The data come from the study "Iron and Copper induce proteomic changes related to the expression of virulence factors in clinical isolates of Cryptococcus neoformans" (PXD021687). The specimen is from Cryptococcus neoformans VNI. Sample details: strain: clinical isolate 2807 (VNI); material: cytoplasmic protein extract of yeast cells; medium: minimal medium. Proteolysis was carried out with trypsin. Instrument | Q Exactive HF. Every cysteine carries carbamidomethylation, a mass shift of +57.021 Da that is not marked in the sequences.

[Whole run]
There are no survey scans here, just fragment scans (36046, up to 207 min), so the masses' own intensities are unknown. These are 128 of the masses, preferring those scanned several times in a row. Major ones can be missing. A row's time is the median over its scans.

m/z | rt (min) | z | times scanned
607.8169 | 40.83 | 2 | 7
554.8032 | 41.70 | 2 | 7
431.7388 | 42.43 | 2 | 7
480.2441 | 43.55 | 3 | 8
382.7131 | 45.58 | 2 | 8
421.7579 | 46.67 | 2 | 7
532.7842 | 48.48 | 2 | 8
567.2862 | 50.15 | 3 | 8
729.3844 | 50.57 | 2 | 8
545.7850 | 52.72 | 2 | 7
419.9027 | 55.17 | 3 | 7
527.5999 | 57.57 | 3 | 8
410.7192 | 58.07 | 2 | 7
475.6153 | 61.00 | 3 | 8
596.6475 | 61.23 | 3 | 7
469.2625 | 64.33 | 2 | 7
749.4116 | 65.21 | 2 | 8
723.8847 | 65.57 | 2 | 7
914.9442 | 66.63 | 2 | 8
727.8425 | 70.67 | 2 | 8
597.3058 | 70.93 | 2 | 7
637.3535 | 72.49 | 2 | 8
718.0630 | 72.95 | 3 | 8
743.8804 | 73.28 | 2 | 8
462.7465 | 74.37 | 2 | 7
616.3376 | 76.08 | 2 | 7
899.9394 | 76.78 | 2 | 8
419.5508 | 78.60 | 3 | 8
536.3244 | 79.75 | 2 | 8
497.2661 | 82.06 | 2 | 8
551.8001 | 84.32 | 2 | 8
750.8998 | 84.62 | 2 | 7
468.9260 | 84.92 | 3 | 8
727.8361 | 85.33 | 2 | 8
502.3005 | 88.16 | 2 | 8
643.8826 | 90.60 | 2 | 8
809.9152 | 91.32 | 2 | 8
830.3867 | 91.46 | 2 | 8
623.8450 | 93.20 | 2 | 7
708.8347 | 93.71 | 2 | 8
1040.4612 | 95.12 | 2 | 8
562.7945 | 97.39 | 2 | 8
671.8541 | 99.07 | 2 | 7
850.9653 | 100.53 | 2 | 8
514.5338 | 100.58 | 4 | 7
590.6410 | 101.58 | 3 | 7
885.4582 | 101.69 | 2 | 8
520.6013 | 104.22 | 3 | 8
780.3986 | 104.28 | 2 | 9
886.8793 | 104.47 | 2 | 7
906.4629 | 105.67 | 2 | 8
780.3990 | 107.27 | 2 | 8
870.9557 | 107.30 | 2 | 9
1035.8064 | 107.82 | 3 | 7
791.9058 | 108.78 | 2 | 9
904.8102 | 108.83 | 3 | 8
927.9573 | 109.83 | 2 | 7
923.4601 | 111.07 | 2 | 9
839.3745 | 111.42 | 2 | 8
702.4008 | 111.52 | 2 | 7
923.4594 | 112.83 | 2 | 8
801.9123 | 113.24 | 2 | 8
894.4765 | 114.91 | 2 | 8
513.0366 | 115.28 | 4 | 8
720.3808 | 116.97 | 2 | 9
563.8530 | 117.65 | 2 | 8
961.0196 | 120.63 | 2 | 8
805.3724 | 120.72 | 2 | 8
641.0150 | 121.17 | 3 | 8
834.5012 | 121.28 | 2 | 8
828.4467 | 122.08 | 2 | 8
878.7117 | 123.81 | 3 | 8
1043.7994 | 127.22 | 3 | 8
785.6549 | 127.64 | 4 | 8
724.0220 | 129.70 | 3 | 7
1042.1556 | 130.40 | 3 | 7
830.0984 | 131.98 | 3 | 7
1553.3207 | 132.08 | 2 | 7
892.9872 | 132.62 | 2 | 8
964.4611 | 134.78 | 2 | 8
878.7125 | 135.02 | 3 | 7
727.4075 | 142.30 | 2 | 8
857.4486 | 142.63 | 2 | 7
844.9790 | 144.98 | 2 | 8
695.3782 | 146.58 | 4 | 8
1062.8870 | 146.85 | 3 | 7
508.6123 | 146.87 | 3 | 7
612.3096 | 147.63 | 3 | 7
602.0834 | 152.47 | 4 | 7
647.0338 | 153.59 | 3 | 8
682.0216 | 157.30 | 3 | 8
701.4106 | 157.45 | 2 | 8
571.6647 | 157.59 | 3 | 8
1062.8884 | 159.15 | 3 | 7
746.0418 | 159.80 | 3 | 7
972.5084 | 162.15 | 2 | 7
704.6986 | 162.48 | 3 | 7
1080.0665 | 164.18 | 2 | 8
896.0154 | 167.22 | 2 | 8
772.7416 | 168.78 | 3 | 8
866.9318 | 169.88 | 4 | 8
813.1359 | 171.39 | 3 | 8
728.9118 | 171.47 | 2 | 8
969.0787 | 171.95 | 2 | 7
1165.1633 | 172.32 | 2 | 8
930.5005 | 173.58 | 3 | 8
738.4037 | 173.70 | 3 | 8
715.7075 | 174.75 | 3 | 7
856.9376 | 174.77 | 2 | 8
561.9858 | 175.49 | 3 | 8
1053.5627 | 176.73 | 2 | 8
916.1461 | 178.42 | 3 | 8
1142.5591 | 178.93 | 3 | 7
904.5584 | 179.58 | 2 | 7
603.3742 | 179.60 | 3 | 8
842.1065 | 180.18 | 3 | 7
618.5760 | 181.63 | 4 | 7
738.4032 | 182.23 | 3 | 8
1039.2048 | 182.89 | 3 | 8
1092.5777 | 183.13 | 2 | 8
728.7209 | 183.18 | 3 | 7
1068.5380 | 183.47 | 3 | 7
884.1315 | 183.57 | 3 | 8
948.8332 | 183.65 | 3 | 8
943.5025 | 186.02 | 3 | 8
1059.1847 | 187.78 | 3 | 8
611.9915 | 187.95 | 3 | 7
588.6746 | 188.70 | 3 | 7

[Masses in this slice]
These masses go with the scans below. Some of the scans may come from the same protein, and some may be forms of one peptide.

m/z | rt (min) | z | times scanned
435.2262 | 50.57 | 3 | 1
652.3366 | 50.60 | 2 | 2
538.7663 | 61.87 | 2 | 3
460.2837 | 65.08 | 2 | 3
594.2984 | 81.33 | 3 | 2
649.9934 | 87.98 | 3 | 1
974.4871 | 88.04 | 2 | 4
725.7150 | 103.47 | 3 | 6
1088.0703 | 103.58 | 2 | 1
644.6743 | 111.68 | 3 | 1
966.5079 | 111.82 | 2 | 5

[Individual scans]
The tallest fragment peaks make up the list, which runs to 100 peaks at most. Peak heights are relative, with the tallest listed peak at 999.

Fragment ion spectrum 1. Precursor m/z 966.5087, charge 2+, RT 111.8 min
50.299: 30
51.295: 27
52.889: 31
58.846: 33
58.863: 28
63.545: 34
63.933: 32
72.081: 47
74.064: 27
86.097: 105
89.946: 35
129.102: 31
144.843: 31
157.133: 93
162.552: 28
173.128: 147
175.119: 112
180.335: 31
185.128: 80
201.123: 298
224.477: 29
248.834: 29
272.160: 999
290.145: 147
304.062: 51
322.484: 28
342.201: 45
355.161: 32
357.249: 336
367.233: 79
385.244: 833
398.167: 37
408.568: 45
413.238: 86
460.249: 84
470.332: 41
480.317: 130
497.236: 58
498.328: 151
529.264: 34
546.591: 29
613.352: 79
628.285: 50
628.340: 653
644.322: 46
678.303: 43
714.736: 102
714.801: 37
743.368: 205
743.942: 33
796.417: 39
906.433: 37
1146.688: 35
Shortlist:
1. TVAIIDGSGVLYDPAGLDR	secure
Peak labels: 272.160 [b3] | 385.244 [b4] | 628.340 [y6] | 357.249 [a4] | 201.123 [b2] | 743.368 [y7] | 498.328 [b5] | 290.145 [y2] | 173.128 [a2] | 480.317 [b5-H2O] | 175.119 [y1] | 86.097 [immonium L/I] | 157.133 [int(AI-CO)] | 413.238 [int(AIID)] | 460.249 [y4] | 185.128 [int(AI)] | 367.233 [b4-H2O] | 613.352 [b6] | 72.081 [immonium V] | 342.201 [int(IID)] | 470.332 [a5] | 796.417 [b9-H2O] | 906.433 [y8]

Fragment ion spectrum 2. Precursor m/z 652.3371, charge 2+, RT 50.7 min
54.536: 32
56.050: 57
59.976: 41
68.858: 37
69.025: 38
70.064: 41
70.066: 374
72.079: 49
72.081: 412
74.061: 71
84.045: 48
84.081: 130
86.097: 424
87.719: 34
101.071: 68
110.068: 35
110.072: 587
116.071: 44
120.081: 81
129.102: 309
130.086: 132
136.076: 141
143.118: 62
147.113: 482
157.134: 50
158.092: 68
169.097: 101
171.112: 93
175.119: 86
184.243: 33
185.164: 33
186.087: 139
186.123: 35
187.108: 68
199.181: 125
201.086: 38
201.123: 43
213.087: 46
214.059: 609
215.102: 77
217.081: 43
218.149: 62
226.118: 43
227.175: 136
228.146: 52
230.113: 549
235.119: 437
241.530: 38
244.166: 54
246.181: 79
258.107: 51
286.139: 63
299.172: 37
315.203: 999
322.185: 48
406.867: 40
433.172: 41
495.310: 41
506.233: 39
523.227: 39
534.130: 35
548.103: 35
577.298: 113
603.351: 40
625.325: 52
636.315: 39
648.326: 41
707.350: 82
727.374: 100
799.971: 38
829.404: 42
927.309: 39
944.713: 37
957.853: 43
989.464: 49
Shortlist:
1. ARSPISDFDPAK	probable
Peak labels: 315.203 [y3] | 147.113 [y1] | 86.097 [immonium L/I] | 70.066 [immonium P] | 129.102 [y1-H2O] | 130.086 [y1-NH3] | 84.081 [immonium K-NH3] | 577.298 [y5] | 727.374 [b7] | 120.081 [immonium F] | 218.149 [y2] | 228.146 [b2] | 989.464 [b9] | 201.123 [y2-NH3]

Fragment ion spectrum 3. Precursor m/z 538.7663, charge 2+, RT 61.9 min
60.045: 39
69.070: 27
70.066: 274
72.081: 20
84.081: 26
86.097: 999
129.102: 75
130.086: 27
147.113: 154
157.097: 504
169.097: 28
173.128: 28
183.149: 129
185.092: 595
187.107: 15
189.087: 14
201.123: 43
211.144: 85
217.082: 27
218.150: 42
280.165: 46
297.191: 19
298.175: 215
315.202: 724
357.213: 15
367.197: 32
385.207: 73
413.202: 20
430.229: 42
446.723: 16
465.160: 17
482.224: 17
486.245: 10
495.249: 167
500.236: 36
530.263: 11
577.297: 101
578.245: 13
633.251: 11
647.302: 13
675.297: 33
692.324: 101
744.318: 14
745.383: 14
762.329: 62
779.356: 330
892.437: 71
Compared with scan 2, the neutral mass is about 227.14 Da lighter. Shared peaks include that scan's y1, y2, y3 and y5. Moved by the same mass: that scan's b7 to 500.236 (b5 here), b9 to 762.329 (b7 here).
Shortlist:
1. SPISDFDPAK	secure
Peak labels: 86.097 [immonium L/I] | 315.202 [y3] | 185.092 [b2] | 157.097 [a2] | 779.356 [y7] | 70.066 [immonium P] | 298.175 [b3] | 495.249 [y9 2+] | 147.113 [y1] | 183.149 [int(PI-CO)] | 692.324 [y6] | 577.297 [y5] | 211.144 [int(PI)] | 129.102 [y1-H2O] | 385.207 [b4] | 892.437 [y8] | 762.329 [b7] | 280.165 [b3-H2O] | 201.123 [y2-NH3] | 218.150 [y2] | 430.229 [y4] | 60.045 [a1] | 500.236 [b5] | 675.297 [y6-NH3] | 367.197 [b4-H2O] | 169.097 [int(PA)] | 130.086 [y1-NH3] | 84.081 [immonium K-NH3] | 413.202 [y4-NH3] | 297.191 [y3-H2O] | 482.224 [b5-H2O] | 465.160 [int(SDFD)] | 446.723 [y8 2+] | 357.213 [a4] | 744.318 [b7-H2O] | 647.302 [b6] | 486.245 [y9-H2O 2+]

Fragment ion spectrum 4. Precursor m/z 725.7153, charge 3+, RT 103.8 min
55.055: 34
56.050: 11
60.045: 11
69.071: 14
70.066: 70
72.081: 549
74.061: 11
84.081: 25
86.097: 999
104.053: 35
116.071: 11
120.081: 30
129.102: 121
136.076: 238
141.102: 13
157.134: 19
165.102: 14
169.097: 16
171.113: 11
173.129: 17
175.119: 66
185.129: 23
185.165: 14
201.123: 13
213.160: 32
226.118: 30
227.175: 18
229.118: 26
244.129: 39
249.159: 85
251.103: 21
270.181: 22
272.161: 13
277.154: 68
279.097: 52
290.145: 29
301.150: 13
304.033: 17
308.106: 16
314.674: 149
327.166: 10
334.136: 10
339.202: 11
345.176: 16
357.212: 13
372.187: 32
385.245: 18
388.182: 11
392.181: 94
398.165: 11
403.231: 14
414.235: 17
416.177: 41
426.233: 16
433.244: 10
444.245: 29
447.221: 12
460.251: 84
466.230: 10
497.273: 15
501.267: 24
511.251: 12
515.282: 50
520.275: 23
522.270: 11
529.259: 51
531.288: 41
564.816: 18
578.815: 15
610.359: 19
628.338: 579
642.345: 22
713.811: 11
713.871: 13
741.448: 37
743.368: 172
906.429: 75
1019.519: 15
Compared with scan 1, the neutral mass is about 243.12 Da heavier. The peaks in common include that scan's y1, y2, y4, y6, y7 and y8. Shifted by that mass: that scan's b2 to 444.245 (b4 here), b3 to 515.282 (b5 here), b5 to 741.448 (b7 here).
Shortlist:
1. DKTVAIIDGSGVLYDPAGLDR	secure
Peak labels: 86.097 [immonium L/I] | 628.338 [y6] | 72.081 [immonium V] | 136.076 [immonium Y] | 743.368 [y7] | 314.674 [y6 2+] | 392.181 [int(LYD)] | 249.159 [int(LY-CO)] | 460.251 [y4] | 906.429 [y8] | 70.066 [immonium P] | 277.154 [int(LY)] | 175.119 [y1] | 279.097 [int(YD)] | 515.282 [b5] | 531.288 [y5] | 244.129 [b2] | 741.448 [b7] | 213.160 [int(VL)] | 372.187 [y7 2+] | 226.118 [b2-H2O] | 444.245 [b4] | 290.145 [y2] | 229.118 [int(ID)] | 84.081 [immonium K-NH3] | 520.275 [b11-H2O 2+] | 185.129 [int(AI)] | 270.181 [int(GVL)] | 251.103 [int(YD-CO)] | 610.359 [b6-H2O] | 157.134 [int(AI-CO)] | 227.175 [int(II)] | 385.245 [int(TVAI)] | 173.129 [int(TV-CO)] | 345.176 [b3] | 426.233 [b4-H2O] | 169.097 [int(PA)] | 497.273 [b5-H2O] | 1019.519 [y9] | 578.815 [b12 2+] | 185.165 [int(VL-CO)] | 403.231 [y3] | 272.161 [int(TVA)] | 201.123 [int(TV)] | 357.212 [int(SGVL)] | 141.102 [int(PA-CO)] | 301.150 [int(GSGV)] | 339.202 [int(PAGL)] | 171.113 [int(VA)] | 74.061 [immonium T] | 60.045 [immonium S] | 327.166 [b3-H2O] | 433.244 [int(GVLY)]

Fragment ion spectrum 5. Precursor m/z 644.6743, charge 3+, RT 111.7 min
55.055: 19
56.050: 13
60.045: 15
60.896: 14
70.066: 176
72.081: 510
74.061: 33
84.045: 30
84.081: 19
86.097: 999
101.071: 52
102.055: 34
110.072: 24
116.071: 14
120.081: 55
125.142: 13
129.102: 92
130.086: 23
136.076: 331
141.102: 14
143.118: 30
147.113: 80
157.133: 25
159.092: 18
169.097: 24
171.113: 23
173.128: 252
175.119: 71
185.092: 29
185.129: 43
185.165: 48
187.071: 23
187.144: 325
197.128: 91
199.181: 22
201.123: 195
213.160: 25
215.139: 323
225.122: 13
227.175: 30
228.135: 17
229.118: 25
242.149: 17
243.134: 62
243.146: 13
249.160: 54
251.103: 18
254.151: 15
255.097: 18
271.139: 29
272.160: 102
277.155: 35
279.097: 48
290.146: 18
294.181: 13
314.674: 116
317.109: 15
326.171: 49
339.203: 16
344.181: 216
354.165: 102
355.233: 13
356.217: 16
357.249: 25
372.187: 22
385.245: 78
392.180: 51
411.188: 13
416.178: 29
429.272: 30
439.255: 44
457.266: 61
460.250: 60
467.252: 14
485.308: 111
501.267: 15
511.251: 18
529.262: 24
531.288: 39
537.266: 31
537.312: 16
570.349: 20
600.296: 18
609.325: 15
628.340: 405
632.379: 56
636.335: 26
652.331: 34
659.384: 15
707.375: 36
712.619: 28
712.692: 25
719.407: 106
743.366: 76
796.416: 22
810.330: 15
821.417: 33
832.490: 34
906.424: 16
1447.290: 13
Same neutral mass as scan 1, in a different charge state and at about the same time. Shared peaks include that scan's b3, b4, y1, y2, y4, y6, y7 and y8.
Shortlist:
1. TVAIIDGSGVLYDPAGLDR	secure
Peak labels: 86.097 [immonium L/I] | 72.081 [immonium V] | 628.340 [y6] | 136.076 [immonium Y] | 173.128 [a2] | 201.123 [b2] | 70.066 [immonium P] | 314.674 [y6 2+] | 272.160 [b3] | 385.245 [b4] | 743.366 [y7] | 175.119 [y1] | 460.250 [y4] | 249.160 [int(LY-CO)] | 392.180 [int(LYD)] | 185.165 [int(VL-CO)] | 279.097 [int(YD)] | 185.129 [int(AI)] | 531.288 [y5] | 277.155 [int(LY)] | 74.061 [a1] | 227.175 [int(II)] | 143.118 [int(VA-CO)] | 213.160 [int(VL)] | 157.133 [int(AI-CO)] | 229.118 [int(ID)] | 357.249 [a4] | 169.097 [int(PA)] | 171.113 [int(VA)] | 796.416 [b9-H2O] | 199.181 [int(II-CO)] | 372.187 [y7 2+] | 290.146 [y2] | 251.103 [int(YD-CO)] | 242.149 [int(AGL)] | 906.424 [y8] | 339.203 [int(PAGL)] | 317.109 [int(DGSG)] | 60.045 [immonium S] | 254.151 [b3-H2O] | 141.102 [int(PA-CO)]

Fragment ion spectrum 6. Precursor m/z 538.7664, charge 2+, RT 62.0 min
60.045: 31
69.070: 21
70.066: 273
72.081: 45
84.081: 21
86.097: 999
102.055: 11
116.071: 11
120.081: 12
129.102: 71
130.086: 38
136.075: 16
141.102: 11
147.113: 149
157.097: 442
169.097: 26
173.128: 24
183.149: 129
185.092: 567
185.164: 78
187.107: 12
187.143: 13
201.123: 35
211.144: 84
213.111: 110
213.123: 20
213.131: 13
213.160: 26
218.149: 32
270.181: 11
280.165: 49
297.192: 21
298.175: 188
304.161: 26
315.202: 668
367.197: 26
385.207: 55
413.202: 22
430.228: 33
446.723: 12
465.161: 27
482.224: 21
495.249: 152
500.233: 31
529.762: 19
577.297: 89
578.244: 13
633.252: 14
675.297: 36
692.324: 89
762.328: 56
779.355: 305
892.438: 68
The same precursor as scan 3 and at about the same time. Recurring here: scan 3's y3, y4, y5, y6, y7, y8, y8 2+ and y9 2+.
Shortlist:
1. SPISDFDPAK	secure
Peak labels: 86.097 [immonium L/I] | 315.202 [y3] | 185.092 [b2] | 157.097 [a2] | 779.355 [y7] | 70.066 [immonium P] | 298.175 [b3] | 495.249 [y9 2+] | 147.113 [y1] | 183.149 [int(PI-CO)] | 577.297 [y5] | 692.324 [y6] | 211.144 [int(PI)] | 129.102 [y1-H2O] | 892.438 [y8] | 762.328 [b7] | 385.207 [b4] | 280.165 [b3-H2O] | 130.086 [y1-NH3] | 675.297 [y6-NH3] | 201.123 [y2-NH3] | 430.228 [y4] | 218.149 [y2] | 60.045 [a1] | 500.233 [b5] | 465.161 [int(SDFD)] | 169.097 [int(PA)] | 367.197 [b4-H2O] | 413.202 [y4-NH3] | 297.192 [y3-H2O] | 84.081 [immonium K-NH3] | 482.224 [b5-H2O] | 529.762 [prec-H2O 2+] | 446.723 [y8 2+] | 120.081 [immonium F] | 270.181 [a3] | 141.102 [int(PA-CO)]

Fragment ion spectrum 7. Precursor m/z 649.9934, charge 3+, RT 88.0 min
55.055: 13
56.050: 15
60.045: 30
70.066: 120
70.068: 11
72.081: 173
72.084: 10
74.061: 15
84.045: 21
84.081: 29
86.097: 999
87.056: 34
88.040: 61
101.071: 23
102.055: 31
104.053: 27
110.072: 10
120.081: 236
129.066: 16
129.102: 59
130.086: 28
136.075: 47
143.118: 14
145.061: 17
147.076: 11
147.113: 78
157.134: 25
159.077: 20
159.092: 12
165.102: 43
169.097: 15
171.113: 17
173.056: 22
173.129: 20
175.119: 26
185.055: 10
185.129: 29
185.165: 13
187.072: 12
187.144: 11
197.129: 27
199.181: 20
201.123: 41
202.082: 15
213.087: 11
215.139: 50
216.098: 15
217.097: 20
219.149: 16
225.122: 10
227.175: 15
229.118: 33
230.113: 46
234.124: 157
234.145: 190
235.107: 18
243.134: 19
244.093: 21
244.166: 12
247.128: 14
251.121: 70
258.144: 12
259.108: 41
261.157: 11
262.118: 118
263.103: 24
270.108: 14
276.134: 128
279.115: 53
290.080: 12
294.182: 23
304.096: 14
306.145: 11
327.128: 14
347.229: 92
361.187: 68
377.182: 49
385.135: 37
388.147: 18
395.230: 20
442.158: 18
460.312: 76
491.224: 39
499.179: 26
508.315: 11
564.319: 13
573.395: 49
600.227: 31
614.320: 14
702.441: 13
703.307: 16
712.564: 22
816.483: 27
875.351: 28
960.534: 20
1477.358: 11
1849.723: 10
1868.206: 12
Shortlist:
1. FQTGGPDGDLGSNEILLSK	secure
Peak labels: 86.097 [immonium L/I] | 120.081 [immonium F] | 234.145 [y2] | 276.134 [b2] | 70.066 [immonium P] | 347.229 [y3] | 147.113 [y1] | 460.312 [y4] | 88.040 [immonium D] | 129.102 [y1-H2O] | 215.139 [int(EI-CO)] | 377.182 [b3] | 573.395 [y5] | 230.113 [int(QT)] | 259.108 [b2-NH3] | 201.123 [int(LS)] | 491.224 [b5] | 385.135 [int(PDGD)] | 87.056 [immonium N] | 229.118 [int(DL)] | 102.055 [immonium E] | 60.045 [immonium S] | 84.081 [immonium K-NH3] | 875.351 [b9] | 130.086 [y1-NH3] | 816.483 [y7] | 101.071 [immonium Q] | 173.056 [int(DG)] | 244.093 [int(NE)] | 84.045 [immonium E-H2O] | 173.129 [int(LS-CO)] | 159.077 [int(TG)] | 199.181 [int(IL-CO)] | 960.534 [y9] | 243.134 [int(EI)] | 388.147 [int(GSNE)] | 171.113 [int(LG)] | 145.061 [int(GS)] | 703.307 [b7] | 74.061 [y1 2+] | 216.098 [int(TGG)] | 227.175 [int(IL)] | 202.082 [int(SN)] | 143.118 [int(LG-CO)] | 327.128 [int(GGPD)] | 270.108 [int(GPD)] | 702.441 [y6] | 258.144 [int(LGS)] | 213.087 [int(PD)] | 225.122 [int(EI-H2O)]

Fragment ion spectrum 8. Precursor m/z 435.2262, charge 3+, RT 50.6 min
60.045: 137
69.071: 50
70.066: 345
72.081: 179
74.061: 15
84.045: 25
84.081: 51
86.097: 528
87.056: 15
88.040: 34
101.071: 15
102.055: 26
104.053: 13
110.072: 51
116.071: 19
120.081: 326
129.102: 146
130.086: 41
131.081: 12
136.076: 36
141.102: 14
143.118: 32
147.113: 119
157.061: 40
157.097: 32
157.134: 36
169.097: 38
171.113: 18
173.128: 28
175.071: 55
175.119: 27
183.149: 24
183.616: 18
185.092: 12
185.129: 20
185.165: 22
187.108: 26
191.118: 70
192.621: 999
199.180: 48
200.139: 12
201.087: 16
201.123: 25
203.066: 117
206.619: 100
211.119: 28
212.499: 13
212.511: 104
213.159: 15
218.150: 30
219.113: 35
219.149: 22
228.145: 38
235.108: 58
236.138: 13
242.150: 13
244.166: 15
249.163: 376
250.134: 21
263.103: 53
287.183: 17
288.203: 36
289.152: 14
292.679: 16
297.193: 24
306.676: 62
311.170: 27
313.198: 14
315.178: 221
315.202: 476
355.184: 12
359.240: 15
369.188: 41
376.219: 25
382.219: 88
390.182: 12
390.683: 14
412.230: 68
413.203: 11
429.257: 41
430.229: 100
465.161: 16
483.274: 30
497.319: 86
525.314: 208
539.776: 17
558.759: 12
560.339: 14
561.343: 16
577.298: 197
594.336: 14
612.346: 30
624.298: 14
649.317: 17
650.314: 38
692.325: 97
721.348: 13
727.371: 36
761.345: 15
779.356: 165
The same neutral mass as scan 2, in a different charge state and at about the same time. The peaks in common include that scan's b2, b7, y1, y2, y3 and y5.
Shortlist:
1. ARSPISDFDPAK	secure
Peak labels: 86.097 [immonium L/I] | 315.202 [y3] | 70.066 [immonium P] | 120.081 [immonium F] | 315.178 [b3] | 525.314 [b5] | 577.298 [y5] | 779.356 [y7] | 129.102 [y1-H2O] | 60.045 [immonium S] | 147.113 [y1] | 203.066 [int(SD)] | 430.229 [y4] | 206.619 [b4 2+] | 692.325 [y6] | 497.319 [a5] | 412.230 [b4] | 306.676 [b6 2+] | 235.108 [int(DF-CO)] | 175.071 [int(SD-CO)] | 263.103 [int(DF)] | 84.081 [immonium K-NH3] | 130.086 [y1-NH3] | 228.145 [b2] | 169.097 [int(PA)] | 727.371 [b7] | 88.040 [immonium D] | 157.097 [int(SP-CO)] | 218.150 [y2] | 612.346 [b6] | 211.119 [b2-NH3] | 201.123 [y2-NH3] | 297.193 [y3-H2O] | 287.183 [a3] | 465.161 [int(SDFD)] | 761.345 [y7-H2O] | 74.061 [y1 2+] | 141.102 [int(PA-CO)] | 594.336 [b6-H2O] | 289.152 [y5 2+] | 390.182 [y7 2+] | 185.092 [int(SP)] | 200.139 [y2-H2O] | 355.184 [b7-H2O 2+] | 413.203 [y4-NH3]

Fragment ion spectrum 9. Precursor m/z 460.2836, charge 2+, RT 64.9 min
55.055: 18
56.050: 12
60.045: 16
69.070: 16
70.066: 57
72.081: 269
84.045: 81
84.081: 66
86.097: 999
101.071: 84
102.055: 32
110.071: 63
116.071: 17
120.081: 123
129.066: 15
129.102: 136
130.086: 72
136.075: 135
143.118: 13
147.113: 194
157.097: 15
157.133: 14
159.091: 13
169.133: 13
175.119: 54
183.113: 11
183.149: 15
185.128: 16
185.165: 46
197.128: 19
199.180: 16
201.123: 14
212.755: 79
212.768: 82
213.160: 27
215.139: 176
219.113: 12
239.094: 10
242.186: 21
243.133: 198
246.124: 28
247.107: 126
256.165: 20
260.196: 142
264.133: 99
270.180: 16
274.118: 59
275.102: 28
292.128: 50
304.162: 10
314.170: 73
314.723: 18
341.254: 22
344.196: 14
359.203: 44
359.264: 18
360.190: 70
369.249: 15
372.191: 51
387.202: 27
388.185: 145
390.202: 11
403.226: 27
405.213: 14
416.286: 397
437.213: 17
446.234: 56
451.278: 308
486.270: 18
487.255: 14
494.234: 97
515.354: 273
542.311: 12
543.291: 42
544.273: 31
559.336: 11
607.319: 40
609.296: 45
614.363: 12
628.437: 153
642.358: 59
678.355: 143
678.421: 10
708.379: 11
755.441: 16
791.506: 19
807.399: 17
Shortlist:
1. QYIVGVLK	secure
Peak labels: 86.097 [immonium L/I] | 416.286 [y4] | 451.278 [prec-H2O 2+] | 515.354 [y5] | 72.081 [immonium V] | 147.113 [y1] | 628.437 [y6] | 388.185 [b3-NH3] | 260.196 [y2] | 129.102 [y1-H2O] | 136.075 [immonium Y] | 264.133 [a2] | 101.071 [a1] | 84.045 [immonium Q-NH3] | 130.086 [y1-NH3] | 84.081 [immonium K-NH3] | 274.118 [b2-H2O] | 642.358 [b6-H2O] | 292.128 [b2] | 185.165 [int(IV-CO)] | 543.291 [b5-H2O] | 544.273 [b5-NH3] | 275.102 [b2-NH3] | 213.160 [int(IV)] | 387.202 [b3-H2O] | 341.254 [y3-H2O] | 242.186 [y2-H2O] | 256.165 [int(VGV)] | 791.506 [y7] | 359.264 [y3] | 486.270 [b4-H2O] | 314.723 [y6 2+] | 270.180 [int(IVG)] | 755.441 [b7-H2O] | 157.097 [int(VG)] | 369.249 [int(IVGV)] | 405.213 [b3] | 487.255 [b4-NH3]
Further peaks fit a co-eluting peptide: LEALGFDR, charge 2, m/z 460.75; its peaks: 175.119 [y1] | 243.133 [b2] | 314.170 [b3] | 437.213 [y3] | 494.234 [y4] | 607.319 [y5] | 678.355 [y6] | 807.399 [y7]

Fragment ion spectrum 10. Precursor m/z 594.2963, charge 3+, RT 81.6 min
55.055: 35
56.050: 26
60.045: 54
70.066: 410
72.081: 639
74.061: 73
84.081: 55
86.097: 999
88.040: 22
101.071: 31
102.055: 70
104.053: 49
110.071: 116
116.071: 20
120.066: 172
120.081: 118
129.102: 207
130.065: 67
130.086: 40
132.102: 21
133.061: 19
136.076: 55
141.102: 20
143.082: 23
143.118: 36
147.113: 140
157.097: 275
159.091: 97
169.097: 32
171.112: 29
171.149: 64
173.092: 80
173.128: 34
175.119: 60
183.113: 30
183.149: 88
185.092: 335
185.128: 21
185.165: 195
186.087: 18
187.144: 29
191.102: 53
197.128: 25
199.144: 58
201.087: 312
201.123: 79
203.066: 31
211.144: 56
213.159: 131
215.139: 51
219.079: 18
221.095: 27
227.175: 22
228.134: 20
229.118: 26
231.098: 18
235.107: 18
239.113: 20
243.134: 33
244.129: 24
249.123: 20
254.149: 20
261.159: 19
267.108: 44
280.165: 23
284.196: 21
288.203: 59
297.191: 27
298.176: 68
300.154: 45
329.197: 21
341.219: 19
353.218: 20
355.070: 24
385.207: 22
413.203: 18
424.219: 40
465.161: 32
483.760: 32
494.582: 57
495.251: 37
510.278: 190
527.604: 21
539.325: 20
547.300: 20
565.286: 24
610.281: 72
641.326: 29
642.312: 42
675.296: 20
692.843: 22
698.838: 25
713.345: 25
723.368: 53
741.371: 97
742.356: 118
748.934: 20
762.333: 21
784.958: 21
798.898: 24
Relative to scan 6, the neutral mass is about 704.35 Da heavier. The peaks in common include scan 6's b2, b3, b4, b7 and y1. Shifted by that mass, divided by the ion's charge: scan 6's y8 2+ to 798.898 (y15 2+ here).
Shortlist:
1. SPISDFDPAKLGEGGYK	secure
Peak labels: 86.097 [immonium L/I] | 70.066 [immonium P] | 185.092 [b2] | 157.097 [a2] | 129.102 [y1-H2O] | 510.278 [y10 2+] | 147.113 [y1] | 120.081 [immonium F] | 742.356 [y14 2+] | 183.149 [int(PI-CO)] | 201.123 [int(IS)] | 74.061 [y1 2+] | 610.281 [y6] | 102.055 [immonium E] | 298.176 [b3] | 211.144 [int(PI)] | 84.081 [immonium K-NH3] | 136.076 [immonium Y] | 60.045 [a1] | 723.368 [y7] | 300.154 [int(LGE)] | 130.086 [y1-NH3] | 424.219 [y4] | 143.118 [int(LG-CO)] | 173.128 [int(IS-CO)] | 169.097 [int(PA)] | 465.161 [int(SDFD)] | 203.066 [int(SD)] | 183.113 [int(IS-H2O)] | 171.112 [int(LG)] | 641.326 [y12 2+] | 297.191 [int(PAK)] | 698.838 [y13 2+] | 565.286 [y16 3+] | 798.898 [y15 2+] | 280.165 [b3-H2O] | 88.040 [immonium D] | 385.207 [b4] | 762.333 [b7] | 675.296 [int(PISDFD)] | 141.102 [int(PA-CO)] | 413.203 [int(PISD)]

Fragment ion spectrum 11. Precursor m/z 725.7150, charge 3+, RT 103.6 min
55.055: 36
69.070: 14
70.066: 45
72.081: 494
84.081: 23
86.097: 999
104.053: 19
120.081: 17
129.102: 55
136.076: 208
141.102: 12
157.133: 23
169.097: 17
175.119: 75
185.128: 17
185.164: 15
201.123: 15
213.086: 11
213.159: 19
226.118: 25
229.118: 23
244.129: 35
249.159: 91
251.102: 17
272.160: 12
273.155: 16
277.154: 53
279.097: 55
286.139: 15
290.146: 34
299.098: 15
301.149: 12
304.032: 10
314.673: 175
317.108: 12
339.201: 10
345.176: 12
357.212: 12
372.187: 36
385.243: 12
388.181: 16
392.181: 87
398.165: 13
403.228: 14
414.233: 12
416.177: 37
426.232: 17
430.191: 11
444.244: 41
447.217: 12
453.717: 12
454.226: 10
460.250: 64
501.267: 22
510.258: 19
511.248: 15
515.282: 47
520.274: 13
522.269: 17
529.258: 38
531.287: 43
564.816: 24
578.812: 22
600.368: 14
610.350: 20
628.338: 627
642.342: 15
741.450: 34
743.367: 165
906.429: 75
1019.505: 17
Same precursor as scan 4 and at about the same time. Shared peaks include scan 4's y4, y5, y6, y6 2+, y7, y7 2+, y8 and y9.
Shortlist:
1. DKTVAIIDGSGVLYDPAGLDR	secure
Peak labels: 86.097 [immonium L/I] | 628.338 [y6] | 72.081 [immonium V] | 136.076 [immonium Y] | 314.673 [y6 2+] | 743.367 [y7] | 249.159 [int(LY-CO)] | 392.181 [int(LYD)] | 175.119 [y1] | 906.429 [y8] | 460.250 [y4] | 279.097 [int(YD)] | 277.154 [int(LY)] | 515.282 [b5] | 70.066 [immonium P] | 531.287 [y5] | 444.244 [b4] | 372.187 [y7 2+] | 244.129 [b2] | 741.450 [b7] | 290.146 [y2] | 226.118 [b2-H2O] | 157.133 [int(AI-CO)] | 229.118 [int(ID)] | 84.081 [immonium K-NH3] | 578.812 [b12 2+] | 610.350 [b6-H2O] | 510.258 [y9 2+] | 213.159 [int(VL)] | 169.097 [int(PA)] | 251.102 [int(YD-CO)] | 185.128 [int(AI)] | 426.232 [b4-H2O] | 1019.505 [y9] | 185.164 [int(VL-CO)] | 201.123 [int(TV)] | 286.139 [int(IDG)] | 403.228 [y3] | 520.274 [b11-H2O 2+] | 317.108 [int(DGSG)] | 141.102 [int(PA-CO)] | 357.212 [int(SGVL)] | 272.160 [int(TVA)] | 345.176 [b3] | 385.243 [int(TVAI)] | 453.717 [y8 2+] | 301.149 [int(GSGV)] | 213.086 [int(DP)] | 339.201 [int(PAGL)] | 454.226 [int(PAGLD)]

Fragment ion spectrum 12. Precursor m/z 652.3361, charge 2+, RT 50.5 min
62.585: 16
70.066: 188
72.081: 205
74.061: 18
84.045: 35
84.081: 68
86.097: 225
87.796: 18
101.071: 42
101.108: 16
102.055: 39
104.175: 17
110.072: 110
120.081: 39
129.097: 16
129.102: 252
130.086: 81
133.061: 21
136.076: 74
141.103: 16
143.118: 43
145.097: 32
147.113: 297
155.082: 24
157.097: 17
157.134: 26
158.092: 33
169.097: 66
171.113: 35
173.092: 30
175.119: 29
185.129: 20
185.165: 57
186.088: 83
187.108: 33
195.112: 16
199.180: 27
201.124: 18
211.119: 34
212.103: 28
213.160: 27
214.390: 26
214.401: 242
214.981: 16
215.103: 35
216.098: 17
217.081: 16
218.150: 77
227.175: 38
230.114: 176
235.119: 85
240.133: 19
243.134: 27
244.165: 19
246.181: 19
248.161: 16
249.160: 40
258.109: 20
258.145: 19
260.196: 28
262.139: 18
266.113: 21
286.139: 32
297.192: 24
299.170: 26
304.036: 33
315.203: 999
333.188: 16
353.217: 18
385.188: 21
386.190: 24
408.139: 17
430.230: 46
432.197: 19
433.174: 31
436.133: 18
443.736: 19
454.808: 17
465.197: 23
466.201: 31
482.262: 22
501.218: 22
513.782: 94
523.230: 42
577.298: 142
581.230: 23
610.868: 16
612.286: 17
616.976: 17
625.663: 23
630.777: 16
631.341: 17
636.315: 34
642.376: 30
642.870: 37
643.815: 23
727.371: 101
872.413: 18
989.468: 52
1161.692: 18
The same neutral mass as scan 8, in a different charge state and at about the same time. Shared peaks include scan 8's b7, y1, y2, y3, y4 and y5.
Shortlist:
1. ARSPISDFDPAK	probable
Peak labels: 315.203 [y3] | 147.113 [y1] | 129.102 [y1-H2O] | 86.097 [immonium L/I] | 70.066 [immonium P] | 577.298 [y5] | 727.371 [b7] | 130.086 [y1-NH3] | 218.150 [y2] | 84.081 [immonium K-NH3] | 169.097 [int(PA)] | 989.468 [b9] | 430.230 [y4] | 120.081 [immonium F] | 211.119 [b2-NH3] | 297.192 [y3-H2O] | 201.124 [y2-NH3] | 141.103 [int(PA-CO)] | 101.108 [immonium K]

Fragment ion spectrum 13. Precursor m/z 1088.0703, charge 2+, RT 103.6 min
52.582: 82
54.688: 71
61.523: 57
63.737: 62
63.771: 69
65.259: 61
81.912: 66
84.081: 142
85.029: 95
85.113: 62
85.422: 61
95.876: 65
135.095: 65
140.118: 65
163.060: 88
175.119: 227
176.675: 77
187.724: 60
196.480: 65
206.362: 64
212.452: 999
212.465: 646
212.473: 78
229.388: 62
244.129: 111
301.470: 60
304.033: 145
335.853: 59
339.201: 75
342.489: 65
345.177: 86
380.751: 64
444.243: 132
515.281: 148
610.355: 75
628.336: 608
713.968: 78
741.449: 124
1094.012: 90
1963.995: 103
Same neutral mass as scan 4, in a different charge state and at about the same time. The peaks in common include scan 4's b2, b3, b4, b5, b7, y1 and y6.
Shortlist:
1. DKTVAIIDGSGVLYDPAGLDR	probable
Peak labels: 628.336 [y6] | 175.119 [y1] | 515.281 [b5] | 84.081 [immonium K-NH3] | 444.243 [b4] | 741.449 [b7] | 244.129 [b2] | 345.177 [b3] | 610.355 [b6-H2O] | 339.201 [int(PAGL)]

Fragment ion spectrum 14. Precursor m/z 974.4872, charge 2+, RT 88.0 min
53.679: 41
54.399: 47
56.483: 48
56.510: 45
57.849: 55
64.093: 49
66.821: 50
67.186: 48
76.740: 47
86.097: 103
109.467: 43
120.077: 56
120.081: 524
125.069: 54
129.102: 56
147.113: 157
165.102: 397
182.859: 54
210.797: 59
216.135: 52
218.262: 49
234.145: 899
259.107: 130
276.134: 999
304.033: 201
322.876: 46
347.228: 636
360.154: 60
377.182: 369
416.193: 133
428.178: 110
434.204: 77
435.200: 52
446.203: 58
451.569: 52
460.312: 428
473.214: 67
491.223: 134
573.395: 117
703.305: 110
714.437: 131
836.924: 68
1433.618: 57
The same neutral mass as scan 7, in a different charge state and at about the same time. The peaks in common include scan 7's b3, b5, b7, y1, y2, y3, y4 and y5.
Shortlist:
1. FQTGGPDGDLGSNEILLSK	secure
Peak labels: 276.134 [b2] | 234.145 [y2] | 347.228 [y3] | 120.081 [immonium F] | 460.312 [y4] | 377.182 [b3] | 147.113 [y1] | 491.223 [b5] | 416.193 [b4-H2O] | 259.107 [b2-NH3] | 573.395 [y5] | 703.305 [b7] | 86.097 [immonium L/I] | 434.204 [b4] | 836.924 [y17 2+] | 473.214 [b5-H2O] | 360.154 [b3-NH3] | 129.102 [y1-H2O] | 216.135 [y2-H2O]

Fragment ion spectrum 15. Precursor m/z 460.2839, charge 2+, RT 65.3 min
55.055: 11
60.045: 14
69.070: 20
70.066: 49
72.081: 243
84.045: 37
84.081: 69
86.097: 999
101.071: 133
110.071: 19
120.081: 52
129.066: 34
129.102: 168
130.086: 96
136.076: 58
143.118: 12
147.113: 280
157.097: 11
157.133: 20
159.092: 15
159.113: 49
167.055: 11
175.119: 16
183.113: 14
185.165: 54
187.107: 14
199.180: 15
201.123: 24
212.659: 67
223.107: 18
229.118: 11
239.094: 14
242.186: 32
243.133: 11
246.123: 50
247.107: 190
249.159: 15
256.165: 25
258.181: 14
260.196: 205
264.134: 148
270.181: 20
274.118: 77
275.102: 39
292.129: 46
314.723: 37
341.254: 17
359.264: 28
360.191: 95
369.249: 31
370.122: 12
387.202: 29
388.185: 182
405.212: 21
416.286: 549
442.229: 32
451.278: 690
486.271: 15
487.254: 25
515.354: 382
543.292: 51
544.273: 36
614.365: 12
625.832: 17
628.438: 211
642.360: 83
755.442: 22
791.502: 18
Same precursor as scan 9 and at about the same time. The peaks in common include scan 9's y1, y2, y3, y4, y5, y6, y6 2+ and y7.
Shortlist:
1. QYIVGVLK	secure
Peak labels: 86.097 [immonium L/I] | 451.278 [prec-H2O 2+] | 416.286 [y4] | 515.354 [y5] | 147.113 [y1] | 72.081 [immonium V] | 628.438 [y6] | 260.196 [y2] | 388.185 [b3-NH3] | 129.102 [y1-H2O] | 264.134 [a2] | 101.071 [a1] | 130.086 [y1-NH3] | 642.360 [b6-H2O] | 274.118 [b2-H2O] | 84.081 [immonium K-NH3] | 136.076 [immonium Y] | 543.292 [b5-H2O] | 292.129 [b2] | 275.102 [b2-NH3] | 84.045 [immonium Q-NH3] | 314.723 [y6 2+] | 544.273 [b5-NH3] | 242.186 [y2-H2O] | 369.249 [int(IVGV)] | 387.202 [b3-H2O] | 359.264 [y3] | 256.165 [int(VGV)] | 487.254 [b4-NH3] | 755.442 [b7-H2O] | 405.212 [b3] | 270.181 [int(IVG)] | 791.502 [y7] | 341.254 [y3-H2O] | 486.271 [b4-H2O] | 258.181 [y5 2+] | 157.097 [int(VG)]

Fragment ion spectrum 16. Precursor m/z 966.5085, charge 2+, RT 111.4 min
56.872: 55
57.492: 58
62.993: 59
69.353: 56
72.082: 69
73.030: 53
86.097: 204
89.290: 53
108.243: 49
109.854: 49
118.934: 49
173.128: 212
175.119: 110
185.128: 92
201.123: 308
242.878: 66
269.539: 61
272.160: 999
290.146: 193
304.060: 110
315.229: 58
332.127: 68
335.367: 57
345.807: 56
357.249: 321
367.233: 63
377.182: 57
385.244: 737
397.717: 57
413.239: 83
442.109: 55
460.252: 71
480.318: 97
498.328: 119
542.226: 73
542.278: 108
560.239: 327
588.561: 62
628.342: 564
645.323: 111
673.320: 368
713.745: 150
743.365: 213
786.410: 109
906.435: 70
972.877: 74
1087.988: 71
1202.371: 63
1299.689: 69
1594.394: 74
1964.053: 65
Same precursor as scan 1 and at about the same time. Recurring here: that scan's b4, b5, y1, y2, y4, y6, y7 and y8.
Shortlist:
1. TVAIIDGSGVLYDPAGLDR	secure
Peak labels: 272.160 [b3] | 385.244 [b4] | 628.342 [y6] | 357.249 [a4] | 201.123 [b2] | 743.365 [y7] | 173.128 [a2] | 86.097 [immonium L/I] | 290.146 [y2] | 498.328 [b5] | 175.119 [y1] | 480.318 [b5-H2O] | 185.128 [int(AI)] | 413.239 [int(AIID)] | 460.252 [y4] | 906.435 [y8] | 72.082 [immonium V] | 367.233 [b4-H2O]

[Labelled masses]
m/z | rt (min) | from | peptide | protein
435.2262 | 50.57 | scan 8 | ARSPISDFDPAK | NAD-specific glutamate dehydrogenase (J9VU39)
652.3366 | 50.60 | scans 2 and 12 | ARSPISDFDPAK | NAD-specific glutamate dehydrogenase (J9VU39)
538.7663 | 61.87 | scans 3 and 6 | SPISDFDPAK | NAD-specific glutamate dehydrogenase (J9VU39)
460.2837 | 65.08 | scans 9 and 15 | QYIVGVLK | NAD-specific glutamate dehydrogenase (J9VU39)
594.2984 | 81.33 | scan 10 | SPISDFDPAKLGEGGYK | NAD-specific glutamate dehydrogenase (J9VU39)
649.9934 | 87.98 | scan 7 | FQTGGPDGDLGSNEILLSK | NAD-specific glutamate dehydrogenase (J9VU39)
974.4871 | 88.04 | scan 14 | FQTGGPDGDLGSNEILLSK | NAD-specific glutamate dehydrogenase (J9VU39)
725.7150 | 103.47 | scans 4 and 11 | DKTVAIIDGSGVLYDPAGLDR | NAD-specific glutamate dehydrogenase (J9VU39)
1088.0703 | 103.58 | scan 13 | DKTVAIIDGSGVLYDPAGLDR | NAD-specific glutamate dehydrogenase (J9VU39)
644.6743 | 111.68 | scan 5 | TVAIIDGSGVLYDPAGLDR | NAD-specific glutamate dehydrogenase (J9VU39)
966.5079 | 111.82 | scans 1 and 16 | TVAIIDGSGVLYDPAGLDR | NAD-specific glutamate dehydrogenase (J9VU39)

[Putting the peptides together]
- Scans 1, 2, 3, 4, 5, 6, 7, 8, 9, 10, 11, 12, 13, 14, 15 and 16: 7 peptides of NAD-specific glutamate dehydrogenase (CNAG_00879, J9VU39). These scans cover residues 710-717, 729-768 and 777-795 of its 1056 residues.